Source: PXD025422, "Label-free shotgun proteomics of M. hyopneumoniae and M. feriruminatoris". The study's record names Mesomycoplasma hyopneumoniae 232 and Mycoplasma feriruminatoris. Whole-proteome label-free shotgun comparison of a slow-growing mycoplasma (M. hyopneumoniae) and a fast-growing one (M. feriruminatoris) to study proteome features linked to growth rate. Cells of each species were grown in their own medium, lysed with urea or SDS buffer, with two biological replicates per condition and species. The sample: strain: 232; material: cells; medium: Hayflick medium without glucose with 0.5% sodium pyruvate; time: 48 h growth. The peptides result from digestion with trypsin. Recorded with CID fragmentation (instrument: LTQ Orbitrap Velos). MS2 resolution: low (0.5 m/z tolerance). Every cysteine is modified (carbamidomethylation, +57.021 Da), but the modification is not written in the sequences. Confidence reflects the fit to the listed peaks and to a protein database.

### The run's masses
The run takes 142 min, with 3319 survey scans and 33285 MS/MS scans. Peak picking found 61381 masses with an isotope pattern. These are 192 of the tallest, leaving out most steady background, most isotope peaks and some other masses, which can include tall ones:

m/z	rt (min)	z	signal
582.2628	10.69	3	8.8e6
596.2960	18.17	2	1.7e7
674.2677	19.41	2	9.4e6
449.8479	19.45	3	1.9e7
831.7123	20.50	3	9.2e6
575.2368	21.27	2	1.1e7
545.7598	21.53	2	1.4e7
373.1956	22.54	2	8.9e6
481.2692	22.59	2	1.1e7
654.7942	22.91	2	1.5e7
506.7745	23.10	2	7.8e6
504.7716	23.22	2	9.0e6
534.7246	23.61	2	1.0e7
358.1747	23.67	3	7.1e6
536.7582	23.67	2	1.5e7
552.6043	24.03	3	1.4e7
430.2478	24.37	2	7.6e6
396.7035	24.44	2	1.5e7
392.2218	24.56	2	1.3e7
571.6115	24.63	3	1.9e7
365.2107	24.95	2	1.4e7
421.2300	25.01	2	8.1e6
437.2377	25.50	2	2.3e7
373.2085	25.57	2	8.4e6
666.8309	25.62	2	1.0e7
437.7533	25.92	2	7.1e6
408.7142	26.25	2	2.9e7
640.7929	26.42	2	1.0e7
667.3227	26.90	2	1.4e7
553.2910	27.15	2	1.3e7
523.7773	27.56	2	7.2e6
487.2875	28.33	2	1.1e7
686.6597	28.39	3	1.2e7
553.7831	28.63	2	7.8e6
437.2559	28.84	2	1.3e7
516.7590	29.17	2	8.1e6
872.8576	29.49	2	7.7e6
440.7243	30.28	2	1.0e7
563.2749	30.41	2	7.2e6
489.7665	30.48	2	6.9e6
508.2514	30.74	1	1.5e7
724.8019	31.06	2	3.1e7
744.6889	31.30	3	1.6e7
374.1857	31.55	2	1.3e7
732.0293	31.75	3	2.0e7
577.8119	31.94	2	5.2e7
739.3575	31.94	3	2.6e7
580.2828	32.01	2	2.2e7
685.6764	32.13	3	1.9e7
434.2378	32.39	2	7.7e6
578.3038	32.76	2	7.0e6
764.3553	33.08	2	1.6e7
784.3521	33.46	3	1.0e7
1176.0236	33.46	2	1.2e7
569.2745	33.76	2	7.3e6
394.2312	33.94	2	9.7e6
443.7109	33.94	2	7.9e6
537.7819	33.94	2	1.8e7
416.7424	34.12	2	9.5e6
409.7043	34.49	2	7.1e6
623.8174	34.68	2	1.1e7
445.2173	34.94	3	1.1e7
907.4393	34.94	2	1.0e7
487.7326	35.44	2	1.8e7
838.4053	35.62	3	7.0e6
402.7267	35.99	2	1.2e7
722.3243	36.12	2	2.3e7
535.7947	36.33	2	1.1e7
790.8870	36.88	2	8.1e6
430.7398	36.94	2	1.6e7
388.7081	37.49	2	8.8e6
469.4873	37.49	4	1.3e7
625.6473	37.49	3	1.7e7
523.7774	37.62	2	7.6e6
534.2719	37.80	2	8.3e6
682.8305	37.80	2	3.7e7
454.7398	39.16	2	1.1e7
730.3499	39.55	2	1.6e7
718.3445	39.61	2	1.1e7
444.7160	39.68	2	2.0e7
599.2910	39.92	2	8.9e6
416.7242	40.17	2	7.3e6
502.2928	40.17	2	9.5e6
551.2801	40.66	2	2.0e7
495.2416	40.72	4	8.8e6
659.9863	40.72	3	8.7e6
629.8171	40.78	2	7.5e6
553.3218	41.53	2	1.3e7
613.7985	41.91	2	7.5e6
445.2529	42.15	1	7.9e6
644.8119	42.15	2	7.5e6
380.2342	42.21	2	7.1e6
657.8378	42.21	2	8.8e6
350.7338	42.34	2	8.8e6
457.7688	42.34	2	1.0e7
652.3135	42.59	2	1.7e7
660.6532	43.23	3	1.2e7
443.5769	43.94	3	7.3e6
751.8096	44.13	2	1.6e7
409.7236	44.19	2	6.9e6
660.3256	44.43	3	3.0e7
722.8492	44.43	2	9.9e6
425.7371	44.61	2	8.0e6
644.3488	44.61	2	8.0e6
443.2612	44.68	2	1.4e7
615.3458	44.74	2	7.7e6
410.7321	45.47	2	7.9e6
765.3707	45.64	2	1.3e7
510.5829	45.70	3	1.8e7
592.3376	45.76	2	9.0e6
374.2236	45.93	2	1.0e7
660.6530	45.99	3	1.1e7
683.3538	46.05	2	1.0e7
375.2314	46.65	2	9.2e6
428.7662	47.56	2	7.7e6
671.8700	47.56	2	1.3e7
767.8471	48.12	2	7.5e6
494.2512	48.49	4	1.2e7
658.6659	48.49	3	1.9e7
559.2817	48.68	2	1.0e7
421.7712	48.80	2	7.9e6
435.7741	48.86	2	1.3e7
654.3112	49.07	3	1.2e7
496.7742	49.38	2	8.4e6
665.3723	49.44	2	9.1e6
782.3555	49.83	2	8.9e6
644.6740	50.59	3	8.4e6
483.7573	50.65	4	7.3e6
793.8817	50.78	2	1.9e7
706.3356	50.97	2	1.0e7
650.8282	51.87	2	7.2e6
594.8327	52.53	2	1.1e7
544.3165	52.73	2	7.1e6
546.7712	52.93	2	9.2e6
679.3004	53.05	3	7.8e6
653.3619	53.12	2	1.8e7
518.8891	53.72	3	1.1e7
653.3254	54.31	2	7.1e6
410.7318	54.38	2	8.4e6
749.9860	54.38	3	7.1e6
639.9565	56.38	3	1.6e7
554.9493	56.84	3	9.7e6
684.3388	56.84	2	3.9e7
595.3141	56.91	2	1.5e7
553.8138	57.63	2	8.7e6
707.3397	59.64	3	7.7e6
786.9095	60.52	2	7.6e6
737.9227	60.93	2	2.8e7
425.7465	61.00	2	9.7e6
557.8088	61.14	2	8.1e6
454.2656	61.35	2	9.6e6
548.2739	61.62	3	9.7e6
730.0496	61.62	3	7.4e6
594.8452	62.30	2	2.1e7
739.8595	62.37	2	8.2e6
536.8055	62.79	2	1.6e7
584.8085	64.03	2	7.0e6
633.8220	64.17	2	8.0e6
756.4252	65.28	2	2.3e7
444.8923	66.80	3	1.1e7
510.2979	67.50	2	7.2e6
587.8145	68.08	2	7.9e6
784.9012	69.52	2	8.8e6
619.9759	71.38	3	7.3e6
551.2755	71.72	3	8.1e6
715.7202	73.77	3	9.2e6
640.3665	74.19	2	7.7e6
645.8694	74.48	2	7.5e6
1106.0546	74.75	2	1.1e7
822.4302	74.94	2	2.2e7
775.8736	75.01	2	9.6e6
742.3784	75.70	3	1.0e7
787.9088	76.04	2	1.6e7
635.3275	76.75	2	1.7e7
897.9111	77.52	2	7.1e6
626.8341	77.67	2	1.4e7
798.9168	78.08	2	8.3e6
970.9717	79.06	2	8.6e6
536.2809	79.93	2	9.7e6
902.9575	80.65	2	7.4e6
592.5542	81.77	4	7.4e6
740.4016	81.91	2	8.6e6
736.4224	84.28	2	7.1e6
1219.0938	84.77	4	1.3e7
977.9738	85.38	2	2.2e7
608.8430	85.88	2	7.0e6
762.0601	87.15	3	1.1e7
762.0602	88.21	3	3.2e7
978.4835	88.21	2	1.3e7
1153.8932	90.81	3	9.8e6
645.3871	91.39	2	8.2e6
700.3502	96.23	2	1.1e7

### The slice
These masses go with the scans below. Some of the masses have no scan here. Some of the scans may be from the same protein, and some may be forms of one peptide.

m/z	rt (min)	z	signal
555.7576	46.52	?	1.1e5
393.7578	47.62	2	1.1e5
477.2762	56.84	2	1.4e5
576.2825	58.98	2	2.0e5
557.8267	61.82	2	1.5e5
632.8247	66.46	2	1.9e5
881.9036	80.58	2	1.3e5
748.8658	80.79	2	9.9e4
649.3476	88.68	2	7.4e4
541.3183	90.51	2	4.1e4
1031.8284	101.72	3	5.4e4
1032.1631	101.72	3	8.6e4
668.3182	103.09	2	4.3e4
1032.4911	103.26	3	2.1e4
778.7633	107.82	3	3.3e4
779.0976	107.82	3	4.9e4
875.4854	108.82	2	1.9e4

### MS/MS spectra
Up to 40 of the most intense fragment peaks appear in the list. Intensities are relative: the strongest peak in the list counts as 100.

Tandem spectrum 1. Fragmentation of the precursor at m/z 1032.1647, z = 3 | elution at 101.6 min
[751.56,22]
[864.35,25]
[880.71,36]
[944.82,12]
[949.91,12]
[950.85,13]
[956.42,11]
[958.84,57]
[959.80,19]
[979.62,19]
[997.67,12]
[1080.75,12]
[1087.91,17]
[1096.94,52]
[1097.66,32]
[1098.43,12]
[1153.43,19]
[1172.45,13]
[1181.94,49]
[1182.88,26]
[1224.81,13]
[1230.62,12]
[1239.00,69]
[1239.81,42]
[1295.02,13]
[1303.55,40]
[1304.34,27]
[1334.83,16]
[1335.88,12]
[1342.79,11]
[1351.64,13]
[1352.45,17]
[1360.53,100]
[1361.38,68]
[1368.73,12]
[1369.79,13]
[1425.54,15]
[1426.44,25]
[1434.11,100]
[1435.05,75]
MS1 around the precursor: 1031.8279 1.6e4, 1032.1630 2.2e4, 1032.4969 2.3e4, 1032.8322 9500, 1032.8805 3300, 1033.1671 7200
Ion assignments:
mz,ion
751.56,y6
979.62,y8 +DI
1080.75,y9 +T
1224.81,y11 +GS
1368.73,y13 +GS
880.71,y16 2+ +PFF
958.84,y17 2+ +R
1096.94,y19 2+ +EF
1153.43,y20 2+ +L
1181.94,y21 2+ +G
1239.00,y22 2+ +N(deam)
1303.55,y23 2+ +E
1360.53,y24 2+ +N
1434.11,y25 2+ +F
864.35,b14 2+ or y7
Suggested sequence: NLFNEN(deam)GLEFRPFFGSGSTDITNFQNK [favoured]; alternatively NLFNENGLEFRPFFGSGSTDITNFQNK via the M+1 peak [outside chance]

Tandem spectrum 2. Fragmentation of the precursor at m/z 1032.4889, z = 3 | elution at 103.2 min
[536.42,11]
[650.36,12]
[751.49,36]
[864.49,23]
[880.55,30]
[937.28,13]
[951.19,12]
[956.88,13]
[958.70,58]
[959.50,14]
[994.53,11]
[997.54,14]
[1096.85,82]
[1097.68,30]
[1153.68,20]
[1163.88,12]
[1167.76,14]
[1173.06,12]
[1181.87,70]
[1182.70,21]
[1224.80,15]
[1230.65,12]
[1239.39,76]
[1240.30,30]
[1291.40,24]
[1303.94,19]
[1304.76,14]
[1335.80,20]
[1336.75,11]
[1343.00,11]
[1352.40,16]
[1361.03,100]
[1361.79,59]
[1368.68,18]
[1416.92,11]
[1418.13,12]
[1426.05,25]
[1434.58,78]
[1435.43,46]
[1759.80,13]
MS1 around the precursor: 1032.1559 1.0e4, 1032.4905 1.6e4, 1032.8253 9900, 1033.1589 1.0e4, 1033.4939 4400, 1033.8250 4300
Ion assignments:
mz,ion
536.42,y4
650.36,y5 +N
751.49,y6 +T
1167.76,y10
1224.80,y11 +G
1368.68,y13 +GS
1759.80,y16 +PFF
880.55,y16 2+
958.70,y17 2+ +R
1096.85,y19 2+ +EF
1181.87,y21 2+ +GL
1239.39,y22 2+ +N(deam)
1303.94,y23 2+ +E
1361.03,y24 2+ +N(deam)
1434.58,y25 2+ +F
1418.13,b25 2+
1352.40,y24-H2O 2+
864.49,y7 or b14 2+
956.88,y25 3+ or b17-NH3 2+
Suggested sequence: NLFN(deam)EN(deam)GLEFRPFFGSGSTDITNFQNK [outside chance]; alternatively N(deam)LFNEN(deam)GLEFRPFFGSGSTDITNFQNK [outside chance]

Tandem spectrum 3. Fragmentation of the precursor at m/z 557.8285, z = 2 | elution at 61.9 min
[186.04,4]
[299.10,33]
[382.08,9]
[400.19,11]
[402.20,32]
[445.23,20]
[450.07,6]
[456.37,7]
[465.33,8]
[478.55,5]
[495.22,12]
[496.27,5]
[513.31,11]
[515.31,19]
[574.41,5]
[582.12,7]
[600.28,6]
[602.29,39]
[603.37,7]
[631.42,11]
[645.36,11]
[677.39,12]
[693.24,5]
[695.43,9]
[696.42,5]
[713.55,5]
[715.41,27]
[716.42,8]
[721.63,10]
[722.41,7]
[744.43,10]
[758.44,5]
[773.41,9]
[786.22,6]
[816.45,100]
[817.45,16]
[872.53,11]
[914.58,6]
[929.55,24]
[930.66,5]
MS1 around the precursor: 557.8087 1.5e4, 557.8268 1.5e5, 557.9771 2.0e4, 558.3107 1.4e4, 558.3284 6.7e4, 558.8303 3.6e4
Ion assignments:
mz,ion
402.20,y4
515.31,y5 +I
602.29,y6 +S
715.41,y7 +L
816.45,y8 +T
929.55,y9 +I
465.33,y9 2+
186.04,b2 +NA
299.10,b3 +I
400.19,b4 +T
513.31,b5 +L
600.28,b6 +S
713.55,b7 +I
456.37,y9-H2O 2+
382.08,b4-H2O
495.22,b5-H2O
695.43,b7-H2O
603.37,y6 isotope
716.42,y7 isotope
817.45,y8 isotope
930.66,y9 isotope
Suggested sequence: NAITLSIPASK [secure]

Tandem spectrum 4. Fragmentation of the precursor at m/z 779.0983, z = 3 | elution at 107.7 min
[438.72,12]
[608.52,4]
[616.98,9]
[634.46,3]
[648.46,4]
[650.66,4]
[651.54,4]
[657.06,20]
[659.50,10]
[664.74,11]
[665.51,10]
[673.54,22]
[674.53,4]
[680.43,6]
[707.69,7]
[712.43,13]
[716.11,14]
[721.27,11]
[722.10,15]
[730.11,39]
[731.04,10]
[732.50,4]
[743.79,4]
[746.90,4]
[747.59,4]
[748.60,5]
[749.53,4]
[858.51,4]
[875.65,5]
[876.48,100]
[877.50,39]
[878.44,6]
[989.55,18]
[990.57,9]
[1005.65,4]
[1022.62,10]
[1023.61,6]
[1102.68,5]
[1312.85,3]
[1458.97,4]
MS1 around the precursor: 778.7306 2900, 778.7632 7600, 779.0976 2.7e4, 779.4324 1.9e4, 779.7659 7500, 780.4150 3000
Ion assignments:
mz,ion
876.48,y7
989.55,y8 +I
1102.68,y9 +L
1312.85,y11 +PL
657.06,y11 2+
712.43,b6
875.65,b7 +Y
1022.62,b8 +F
616.98,b10 2+ +PL
673.54,b11 2+ +L
1458.97,b12 +I
730.11,b12 2+
438.72,y7 2+ or b7 2+
664.74,b11-H2O 2+ or b11-NH3 2+
877.50,y7 isotope
990.57,y8 isotope
1023.61,b8 isotope
Suggested sequence: QKIENVYFPLLIPQDFIEK via the M+1 peak [probable]

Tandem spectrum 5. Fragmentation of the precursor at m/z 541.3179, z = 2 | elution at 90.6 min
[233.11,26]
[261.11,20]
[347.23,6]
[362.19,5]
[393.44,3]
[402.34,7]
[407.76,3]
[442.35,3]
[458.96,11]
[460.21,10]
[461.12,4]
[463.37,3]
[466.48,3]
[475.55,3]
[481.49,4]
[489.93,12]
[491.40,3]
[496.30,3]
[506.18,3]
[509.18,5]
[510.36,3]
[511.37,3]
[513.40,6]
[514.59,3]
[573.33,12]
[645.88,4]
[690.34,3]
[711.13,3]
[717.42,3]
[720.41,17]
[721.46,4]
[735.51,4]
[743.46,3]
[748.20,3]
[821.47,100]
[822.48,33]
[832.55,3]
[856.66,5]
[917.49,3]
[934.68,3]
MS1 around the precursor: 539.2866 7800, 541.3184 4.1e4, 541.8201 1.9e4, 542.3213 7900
Ion assignments:
mz,ion
347.23,y3 +AEK
460.21,y4 +L
573.33,y5 +L
720.41,y6 +F
821.47,y7 +T
934.68,y8 +I
261.11,b2 +FI
362.19,b3 +T
509.18,b4 +F
735.51,b6 +LL
458.96,y8-H2O 2+
717.42,b6-H2O
233.11,a2
461.12,y4 isotope
721.46,y6 isotope
822.48,y7 isotope
Suggested sequence: FITFLLAEK [secure]

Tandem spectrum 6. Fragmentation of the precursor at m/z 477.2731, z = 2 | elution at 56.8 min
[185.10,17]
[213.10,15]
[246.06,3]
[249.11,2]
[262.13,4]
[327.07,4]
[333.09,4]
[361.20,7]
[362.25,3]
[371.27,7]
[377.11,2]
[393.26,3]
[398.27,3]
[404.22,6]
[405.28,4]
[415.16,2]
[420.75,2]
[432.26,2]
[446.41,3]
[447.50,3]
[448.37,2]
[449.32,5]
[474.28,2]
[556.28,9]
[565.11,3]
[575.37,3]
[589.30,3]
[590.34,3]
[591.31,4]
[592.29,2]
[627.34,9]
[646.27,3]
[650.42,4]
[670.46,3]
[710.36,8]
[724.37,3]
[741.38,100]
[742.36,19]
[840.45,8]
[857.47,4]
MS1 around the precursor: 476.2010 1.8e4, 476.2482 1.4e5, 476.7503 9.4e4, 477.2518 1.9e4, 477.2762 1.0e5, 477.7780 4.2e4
Ion assignments:
mz,ion
246.06,y2 +VK
393.26,y3 +F
556.28,y4 +Y
627.34,y5 +A
741.38,y6 +N
371.27,y6 2+
840.45,y7 +V
420.75,y7 2+
213.10,b2 +IV
398.27,b4 +NA
724.37,y6-NH3
185.10,a2
742.36,y6 isotope
Suggested sequence: IVNAYFVK [probable]

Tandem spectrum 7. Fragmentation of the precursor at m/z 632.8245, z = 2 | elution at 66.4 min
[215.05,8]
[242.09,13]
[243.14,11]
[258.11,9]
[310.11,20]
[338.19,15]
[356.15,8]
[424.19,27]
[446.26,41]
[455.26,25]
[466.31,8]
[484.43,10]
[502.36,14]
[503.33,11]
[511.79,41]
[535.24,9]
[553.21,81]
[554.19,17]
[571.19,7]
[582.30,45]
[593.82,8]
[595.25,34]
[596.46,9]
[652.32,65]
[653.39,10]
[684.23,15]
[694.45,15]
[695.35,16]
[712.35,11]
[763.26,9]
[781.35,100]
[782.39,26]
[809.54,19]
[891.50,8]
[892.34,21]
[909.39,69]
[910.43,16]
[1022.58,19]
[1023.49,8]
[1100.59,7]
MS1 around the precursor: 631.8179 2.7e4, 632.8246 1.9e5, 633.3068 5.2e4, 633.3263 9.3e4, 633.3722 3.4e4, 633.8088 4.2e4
Ion assignments:
mz,ion
310.11,y2 +YK
424.19,y3 +N
553.21,y4 +E
652.32,y5 +V
781.35,y6 +E
909.39,y7 +Q
455.26,y7 2+
1022.58,y8 +I
511.79,y8 2+
243.14,b2 +EL
356.15,b3 +I
712.35,b6 +QEV
535.24,y4-H2O
763.26,y6-H2O
891.50,y7-H2O
892.34,y7-NH3
446.26,y7-H2O 2+
338.19,b3-H2O
466.31,b4-H2O
595.25,b5-H2O
694.45,b6-H2O
695.35,b6-NH3
1100.59,b9-H2O
215.05,a2
554.19,y4 isotope
653.39,y5 isotope
782.39,y6 isotope
910.43,y7 isotope
1023.49,y8 isotope
Suggested sequence: ELIQEVENYK [secure]

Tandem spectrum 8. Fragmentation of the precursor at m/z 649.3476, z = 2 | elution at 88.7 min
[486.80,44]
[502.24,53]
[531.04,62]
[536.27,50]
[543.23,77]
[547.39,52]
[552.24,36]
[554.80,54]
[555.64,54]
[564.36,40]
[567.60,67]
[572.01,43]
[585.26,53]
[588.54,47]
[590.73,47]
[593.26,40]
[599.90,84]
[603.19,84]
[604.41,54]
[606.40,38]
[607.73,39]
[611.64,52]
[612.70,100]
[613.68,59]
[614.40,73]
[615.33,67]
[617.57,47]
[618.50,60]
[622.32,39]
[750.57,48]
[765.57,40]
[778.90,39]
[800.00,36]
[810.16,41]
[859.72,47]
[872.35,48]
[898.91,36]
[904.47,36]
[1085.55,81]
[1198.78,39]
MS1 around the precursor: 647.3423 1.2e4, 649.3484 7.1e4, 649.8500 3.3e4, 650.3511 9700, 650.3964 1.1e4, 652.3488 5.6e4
Ion assignments: -
Suggested sequence: no confident match

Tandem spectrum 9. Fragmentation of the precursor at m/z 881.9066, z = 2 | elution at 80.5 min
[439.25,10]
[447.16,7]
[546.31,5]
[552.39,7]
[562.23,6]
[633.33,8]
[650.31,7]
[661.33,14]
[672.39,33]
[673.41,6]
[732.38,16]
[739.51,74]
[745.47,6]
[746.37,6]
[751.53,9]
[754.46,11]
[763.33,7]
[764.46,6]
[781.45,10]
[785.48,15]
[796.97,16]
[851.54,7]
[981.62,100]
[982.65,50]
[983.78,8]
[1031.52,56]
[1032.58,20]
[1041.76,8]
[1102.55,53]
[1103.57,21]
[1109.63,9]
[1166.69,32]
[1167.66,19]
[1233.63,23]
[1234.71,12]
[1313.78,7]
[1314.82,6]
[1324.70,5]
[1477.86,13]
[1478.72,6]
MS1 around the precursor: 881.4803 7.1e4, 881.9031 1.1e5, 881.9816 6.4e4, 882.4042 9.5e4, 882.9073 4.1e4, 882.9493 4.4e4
Ion assignments:
mz,ion
439.25,y3 +YEK
552.39,y4 +I
754.46,y6 +SD
1031.52,y8 +YN
1102.55,y9 +A
1233.63,y10 +M
1477.86,y12 +PF
739.51,y12 2+
796.97,y13 2+ +D
661.33,b6
732.38,b7 +A
1324.70,b12
650.31,y5-NH3
851.54,y7-NH3
633.33,a6
1032.58,y8 isotope
1103.57,y9 isotope
1234.71,y10 isotope
1478.72,y12 isotope
Suggested sequence: VADPFMAYNSDIYEK [secure]

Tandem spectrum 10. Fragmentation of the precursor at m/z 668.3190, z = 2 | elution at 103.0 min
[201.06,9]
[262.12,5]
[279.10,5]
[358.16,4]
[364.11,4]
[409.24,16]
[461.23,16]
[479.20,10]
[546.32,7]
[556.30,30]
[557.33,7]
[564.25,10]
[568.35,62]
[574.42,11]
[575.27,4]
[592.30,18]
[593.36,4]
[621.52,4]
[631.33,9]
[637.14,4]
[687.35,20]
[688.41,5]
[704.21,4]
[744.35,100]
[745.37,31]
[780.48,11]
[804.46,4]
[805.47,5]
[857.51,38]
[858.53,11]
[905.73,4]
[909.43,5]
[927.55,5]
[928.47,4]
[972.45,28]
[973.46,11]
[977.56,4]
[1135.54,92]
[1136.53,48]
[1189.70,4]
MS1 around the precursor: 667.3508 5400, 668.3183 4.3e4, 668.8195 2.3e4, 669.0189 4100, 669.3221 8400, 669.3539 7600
Ion assignments:
mz,ion
262.12,y2 +DK
409.24,y3 +F
556.30,y4 +F
687.35,y5 +M
744.35,y6 +G
857.51,y7 +L
972.45,y8 +D
1135.54,y9 +Y
568.35,y9 2+
201.06,b2 +SI
364.11,b3 +Y
479.20,b4 +D
592.30,b5 +L
780.48,b7 +GM
927.55,b8 +F
1189.70,b10 +FD
461.23,b4-H2O
574.42,b5-H2O
631.33,b6-H2O
909.43,b8-H2O
564.25,a5
557.33,y4 isotope
575.27,b5-H2O isotope
593.36,b5 isotope
688.41,y5 isotope
745.37,y6 isotope
858.53,y7 isotope
973.46,y8 isotope
1136.53,y9 isotope
Suggested sequence: SIYDLGMFFDK [secure]

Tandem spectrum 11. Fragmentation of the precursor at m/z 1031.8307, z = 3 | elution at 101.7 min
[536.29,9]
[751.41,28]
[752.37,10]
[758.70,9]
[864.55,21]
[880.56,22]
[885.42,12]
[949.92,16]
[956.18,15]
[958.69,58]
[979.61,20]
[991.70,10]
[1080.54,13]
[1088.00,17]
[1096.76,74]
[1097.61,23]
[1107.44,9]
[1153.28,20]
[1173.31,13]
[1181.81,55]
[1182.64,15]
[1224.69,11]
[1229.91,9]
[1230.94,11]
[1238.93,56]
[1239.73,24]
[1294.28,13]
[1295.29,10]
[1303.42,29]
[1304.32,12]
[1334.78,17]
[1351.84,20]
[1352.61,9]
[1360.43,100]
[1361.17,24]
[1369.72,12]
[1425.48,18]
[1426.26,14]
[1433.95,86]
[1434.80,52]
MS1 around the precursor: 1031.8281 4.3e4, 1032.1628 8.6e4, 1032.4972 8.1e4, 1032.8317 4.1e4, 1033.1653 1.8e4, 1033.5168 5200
Ion assignments:
mz,ion
536.29,y4
751.41,y6 +TN
864.55,y7 +I
979.61,y8 +D
1080.54,y9 +T
1224.69,y11 +GS
758.70,y14 2+ +FGS
880.56,y16 2+ +PF
958.69,y17 2+ +R
1096.76,y19 2+ +EF
1153.28,y20 2+ +L
1181.81,y21 2+ +G
1238.93,y22 2+ +N
1303.42,y23 2+ +E
1360.43,y24 2+ +N
1433.95,y25 2+ +F
1334.78,b11
1229.91,y22-H2O 2+
1294.28,y23-H2O 2+
885.42,b8-NH3
752.37,y6 isotope
Suggested sequence: NLFNENGLEFRPFFGSGSTDITNFQNK [secure]

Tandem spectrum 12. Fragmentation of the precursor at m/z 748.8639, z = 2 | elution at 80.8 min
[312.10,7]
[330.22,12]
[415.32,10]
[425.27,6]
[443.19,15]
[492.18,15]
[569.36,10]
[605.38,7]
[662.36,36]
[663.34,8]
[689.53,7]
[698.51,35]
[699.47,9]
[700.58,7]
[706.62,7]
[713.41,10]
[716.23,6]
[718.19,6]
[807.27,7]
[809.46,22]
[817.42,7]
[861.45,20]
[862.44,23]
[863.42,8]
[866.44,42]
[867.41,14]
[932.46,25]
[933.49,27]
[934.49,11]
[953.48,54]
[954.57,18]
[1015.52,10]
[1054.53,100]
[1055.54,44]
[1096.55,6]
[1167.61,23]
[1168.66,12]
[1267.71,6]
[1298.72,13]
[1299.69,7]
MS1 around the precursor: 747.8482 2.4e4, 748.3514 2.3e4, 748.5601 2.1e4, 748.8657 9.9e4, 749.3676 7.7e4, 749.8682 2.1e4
Ion assignments:
mz,ion
492.18,y4
605.38,y5 +L
662.36,y6 +G
809.46,y7 +F
866.44,y8 +G
953.48,y9 +S
1054.53,y10 +T
1167.61,y11 +I
1298.72,y12 +M
698.51,y13 2+ +P
330.22,b3 +TPM
443.19,b4 +I
689.53,y13-H2O 2+
312.10,b3-H2O
425.27,b4-H2O
817.42,b8-H2O
415.32,a4
663.34,y6 isotope
867.41,y8 isotope
954.57,y9 isotope
1055.54,y10 isotope
1168.66,y11 isotope
1299.69,y12 isotope
Suggested sequence: TPMITSGFGLGMER [secure]

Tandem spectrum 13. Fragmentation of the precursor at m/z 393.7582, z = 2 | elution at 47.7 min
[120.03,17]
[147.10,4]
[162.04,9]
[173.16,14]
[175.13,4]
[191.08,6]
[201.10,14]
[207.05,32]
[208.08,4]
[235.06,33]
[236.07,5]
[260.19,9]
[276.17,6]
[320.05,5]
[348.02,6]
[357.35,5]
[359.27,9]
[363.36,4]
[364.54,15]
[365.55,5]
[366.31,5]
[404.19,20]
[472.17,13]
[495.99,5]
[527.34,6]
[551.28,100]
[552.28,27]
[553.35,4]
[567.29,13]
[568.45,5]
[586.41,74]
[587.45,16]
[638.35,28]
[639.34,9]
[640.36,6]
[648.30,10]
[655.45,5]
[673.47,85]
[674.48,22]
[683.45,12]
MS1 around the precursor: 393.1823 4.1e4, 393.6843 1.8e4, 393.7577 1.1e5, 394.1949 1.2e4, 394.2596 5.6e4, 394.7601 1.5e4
Ion assignments:
mz,ion
147.10,y1 +K
260.19,y2 +L
359.27,y3 +V
586.41,y5 +NL
673.47,y6 +S
201.10,b2 +IS
527.34,b5 +NLV
640.36,b6 +L
655.45,y6-H2O
173.16,a2
587.45,y5 isotope
674.48,y6 isotope
Suggested sequence: ISNLVLK [secure]

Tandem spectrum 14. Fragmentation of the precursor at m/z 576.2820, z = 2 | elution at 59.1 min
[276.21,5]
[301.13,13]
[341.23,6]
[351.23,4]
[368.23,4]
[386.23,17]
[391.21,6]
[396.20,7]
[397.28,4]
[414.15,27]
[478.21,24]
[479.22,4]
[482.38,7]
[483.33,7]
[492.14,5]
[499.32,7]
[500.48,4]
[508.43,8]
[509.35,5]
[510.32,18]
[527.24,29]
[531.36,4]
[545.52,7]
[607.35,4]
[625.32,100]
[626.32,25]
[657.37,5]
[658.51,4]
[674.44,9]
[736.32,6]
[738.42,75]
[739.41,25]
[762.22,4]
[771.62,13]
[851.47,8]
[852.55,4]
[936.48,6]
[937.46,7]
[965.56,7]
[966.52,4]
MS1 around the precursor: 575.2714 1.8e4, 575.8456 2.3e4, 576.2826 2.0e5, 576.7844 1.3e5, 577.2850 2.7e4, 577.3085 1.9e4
Ion assignments:
mz,ion
276.21,y2 +EK
391.21,y3 +D
478.21,y4 +S
625.32,y5 +F
738.42,y6 +I
851.47,y7 +L
965.56,y8 +N
483.33,y8 2+
301.13,b3 +ADN
414.15,b4 +L
527.24,b5 +I
674.44,b6 +F
607.35,y5-H2O
396.20,b4-H2O
510.32,b5-NH3
657.37,b6-NH3
386.23,a4
499.32,a5
479.22,y4 isotope
626.32,y5 isotope
739.41,y6 isotope
852.55,y7 isotope
966.52,y8 isotope
Suggested sequence: ADNLIFSDEK [secure]

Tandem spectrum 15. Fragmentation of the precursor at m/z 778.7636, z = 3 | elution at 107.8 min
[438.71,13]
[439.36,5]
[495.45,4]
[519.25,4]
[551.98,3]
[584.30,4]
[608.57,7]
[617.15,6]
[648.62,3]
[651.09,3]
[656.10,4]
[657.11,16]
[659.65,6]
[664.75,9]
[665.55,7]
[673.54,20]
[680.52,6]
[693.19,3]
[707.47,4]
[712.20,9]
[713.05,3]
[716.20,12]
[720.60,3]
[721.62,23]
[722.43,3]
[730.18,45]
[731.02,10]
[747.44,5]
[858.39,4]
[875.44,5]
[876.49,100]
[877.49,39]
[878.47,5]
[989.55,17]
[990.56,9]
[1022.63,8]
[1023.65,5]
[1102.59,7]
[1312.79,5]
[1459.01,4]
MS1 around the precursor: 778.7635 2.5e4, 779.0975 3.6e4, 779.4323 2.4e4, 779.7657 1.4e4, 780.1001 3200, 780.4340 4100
Ion assignments:
mz,ion
876.49,y7
989.55,y8 +I
495.45,y8 2+
1102.59,y9 +L
1312.79,y11 +PL
657.11,y11 2+
875.44,b7
1022.63,b8 +F
617.15,b10 2+ +PL
673.54,b11 2+ +L
730.18,b12 2+ +I
519.25,y4-NH3
438.71,y7 2+ or b7 2+
664.75,b11-H2O 2+ or b11-NH3 2+
721.62,y12-H2O 2+ or b12-NH3 2+
877.49,y7 isotope
990.56,y8 isotope
1023.65,b8 isotope
Suggested sequence: QKIENVYFPLLIPQDFIEK [probable]

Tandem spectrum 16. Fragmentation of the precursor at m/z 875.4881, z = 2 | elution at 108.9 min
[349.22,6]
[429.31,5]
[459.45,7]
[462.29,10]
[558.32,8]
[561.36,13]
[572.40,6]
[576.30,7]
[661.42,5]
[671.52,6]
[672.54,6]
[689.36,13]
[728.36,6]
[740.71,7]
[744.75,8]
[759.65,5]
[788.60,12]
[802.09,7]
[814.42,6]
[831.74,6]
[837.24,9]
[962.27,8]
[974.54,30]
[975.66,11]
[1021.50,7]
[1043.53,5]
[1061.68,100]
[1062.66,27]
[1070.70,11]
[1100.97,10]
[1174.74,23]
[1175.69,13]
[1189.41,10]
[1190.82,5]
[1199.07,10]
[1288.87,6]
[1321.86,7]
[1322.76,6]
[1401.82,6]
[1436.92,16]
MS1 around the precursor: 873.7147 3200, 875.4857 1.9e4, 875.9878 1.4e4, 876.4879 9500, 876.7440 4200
Ion assignments:
mz,ion
349.22,y3 +TTK
462.29,y4 +L
561.36,y5 +V
788.60,y7 +NI
974.54,y9 +DA
1061.68,y10 +S
1174.74,y11 +I
1321.86,y12 +F
1436.92,y13 +D
429.31,b4
576.30,b5 +F
689.36,b6 +I
962.27,b9 +SDA
1189.41,b11 +NI
1288.87,b12 +V
1401.82,b13 +L
1043.53,y10-H2O
558.32,b5-H2O
671.52,b6-H2O
975.66,y9 isotope
1062.66,y10 isotope
1175.69,y11 isotope
1322.76,y12 isotope
Suggested sequence: TLVDFISDANIVLTTK [secure]

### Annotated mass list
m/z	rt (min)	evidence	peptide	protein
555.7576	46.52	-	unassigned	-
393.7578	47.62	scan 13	ISNLVLK	Asparagine--tRNA ligase (A0A223MAZ7)
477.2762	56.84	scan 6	IVNAYFVK	proS
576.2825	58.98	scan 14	ADNLIFSDEK	Asparagine--tRNA ligase (A0A223MAZ7)
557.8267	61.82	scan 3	NAITLSIPASK	a variant or close relative of Asparagine--tRNA ligase (A0A223MAZ7)
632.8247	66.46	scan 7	ELIQEVENYK	Asparagine--tRNA ligase (A0A223MAZ7)
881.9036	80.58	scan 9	VADPFMAYNSDIYEK	Asparagine--tRNA ligase (A0A223MAZ7)
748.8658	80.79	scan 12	TPMITSGFGLGMER	Asparagine--tRNA ligase (A0A223MAZ7)
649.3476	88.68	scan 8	unassigned	-
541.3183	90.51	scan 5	FITFLLAEK	Asparagine--tRNA ligase (A0A223MAZ7)
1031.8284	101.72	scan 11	NLFNENGLEFRPFFGSGSTDITNFQNK	a variant or close relative of Asparagine--tRNA ligase (A0A223MAZ7)
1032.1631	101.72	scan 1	NLFNEN(deam)GLEFRPFFGSGSTDITNFQNK (uncertain)	a variant or close relative of Asparagine--tRNA ligase (A0A223MAZ7)
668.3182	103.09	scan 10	SIYDLGMFFDK	Asparagine--tRNA ligase (A0A223MAZ7)
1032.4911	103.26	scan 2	NLFN(deam)EN(deam)GLEFRPFFGSGSTDITNFQNK (only a guess)	a variant or close relative of Asparagine--tRNA ligase (A0A223MAZ7), if the peptide is right
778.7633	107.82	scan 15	QKIENVYFPLLIPQDFIEK	proS
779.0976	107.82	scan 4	QKIENVYFPLLIPQDFIEK via the M+1 peak	proS
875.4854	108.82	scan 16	TLVDFISDANIVLTTK	Asparagine--tRNA ligase (A0A223MAZ7)

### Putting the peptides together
- Scans 1, 3, 5, 7, 9, 10, 11, 12, 13, 14 and 16: 10 peptides of Asparagine--tRNA ligase (asnS_2, A0A223MAZ7, Mesomycoplasma hyopneumoniae) or of its close relatives. Scan 2 may belong here too.
- Scans 4, 6 and 15: 2 peptides of Proline--tRNA ligase (proS, Q600Q7, Mesomycoplasma hyopneumoniae). These scans cover residues 53-79 of its 479 residues.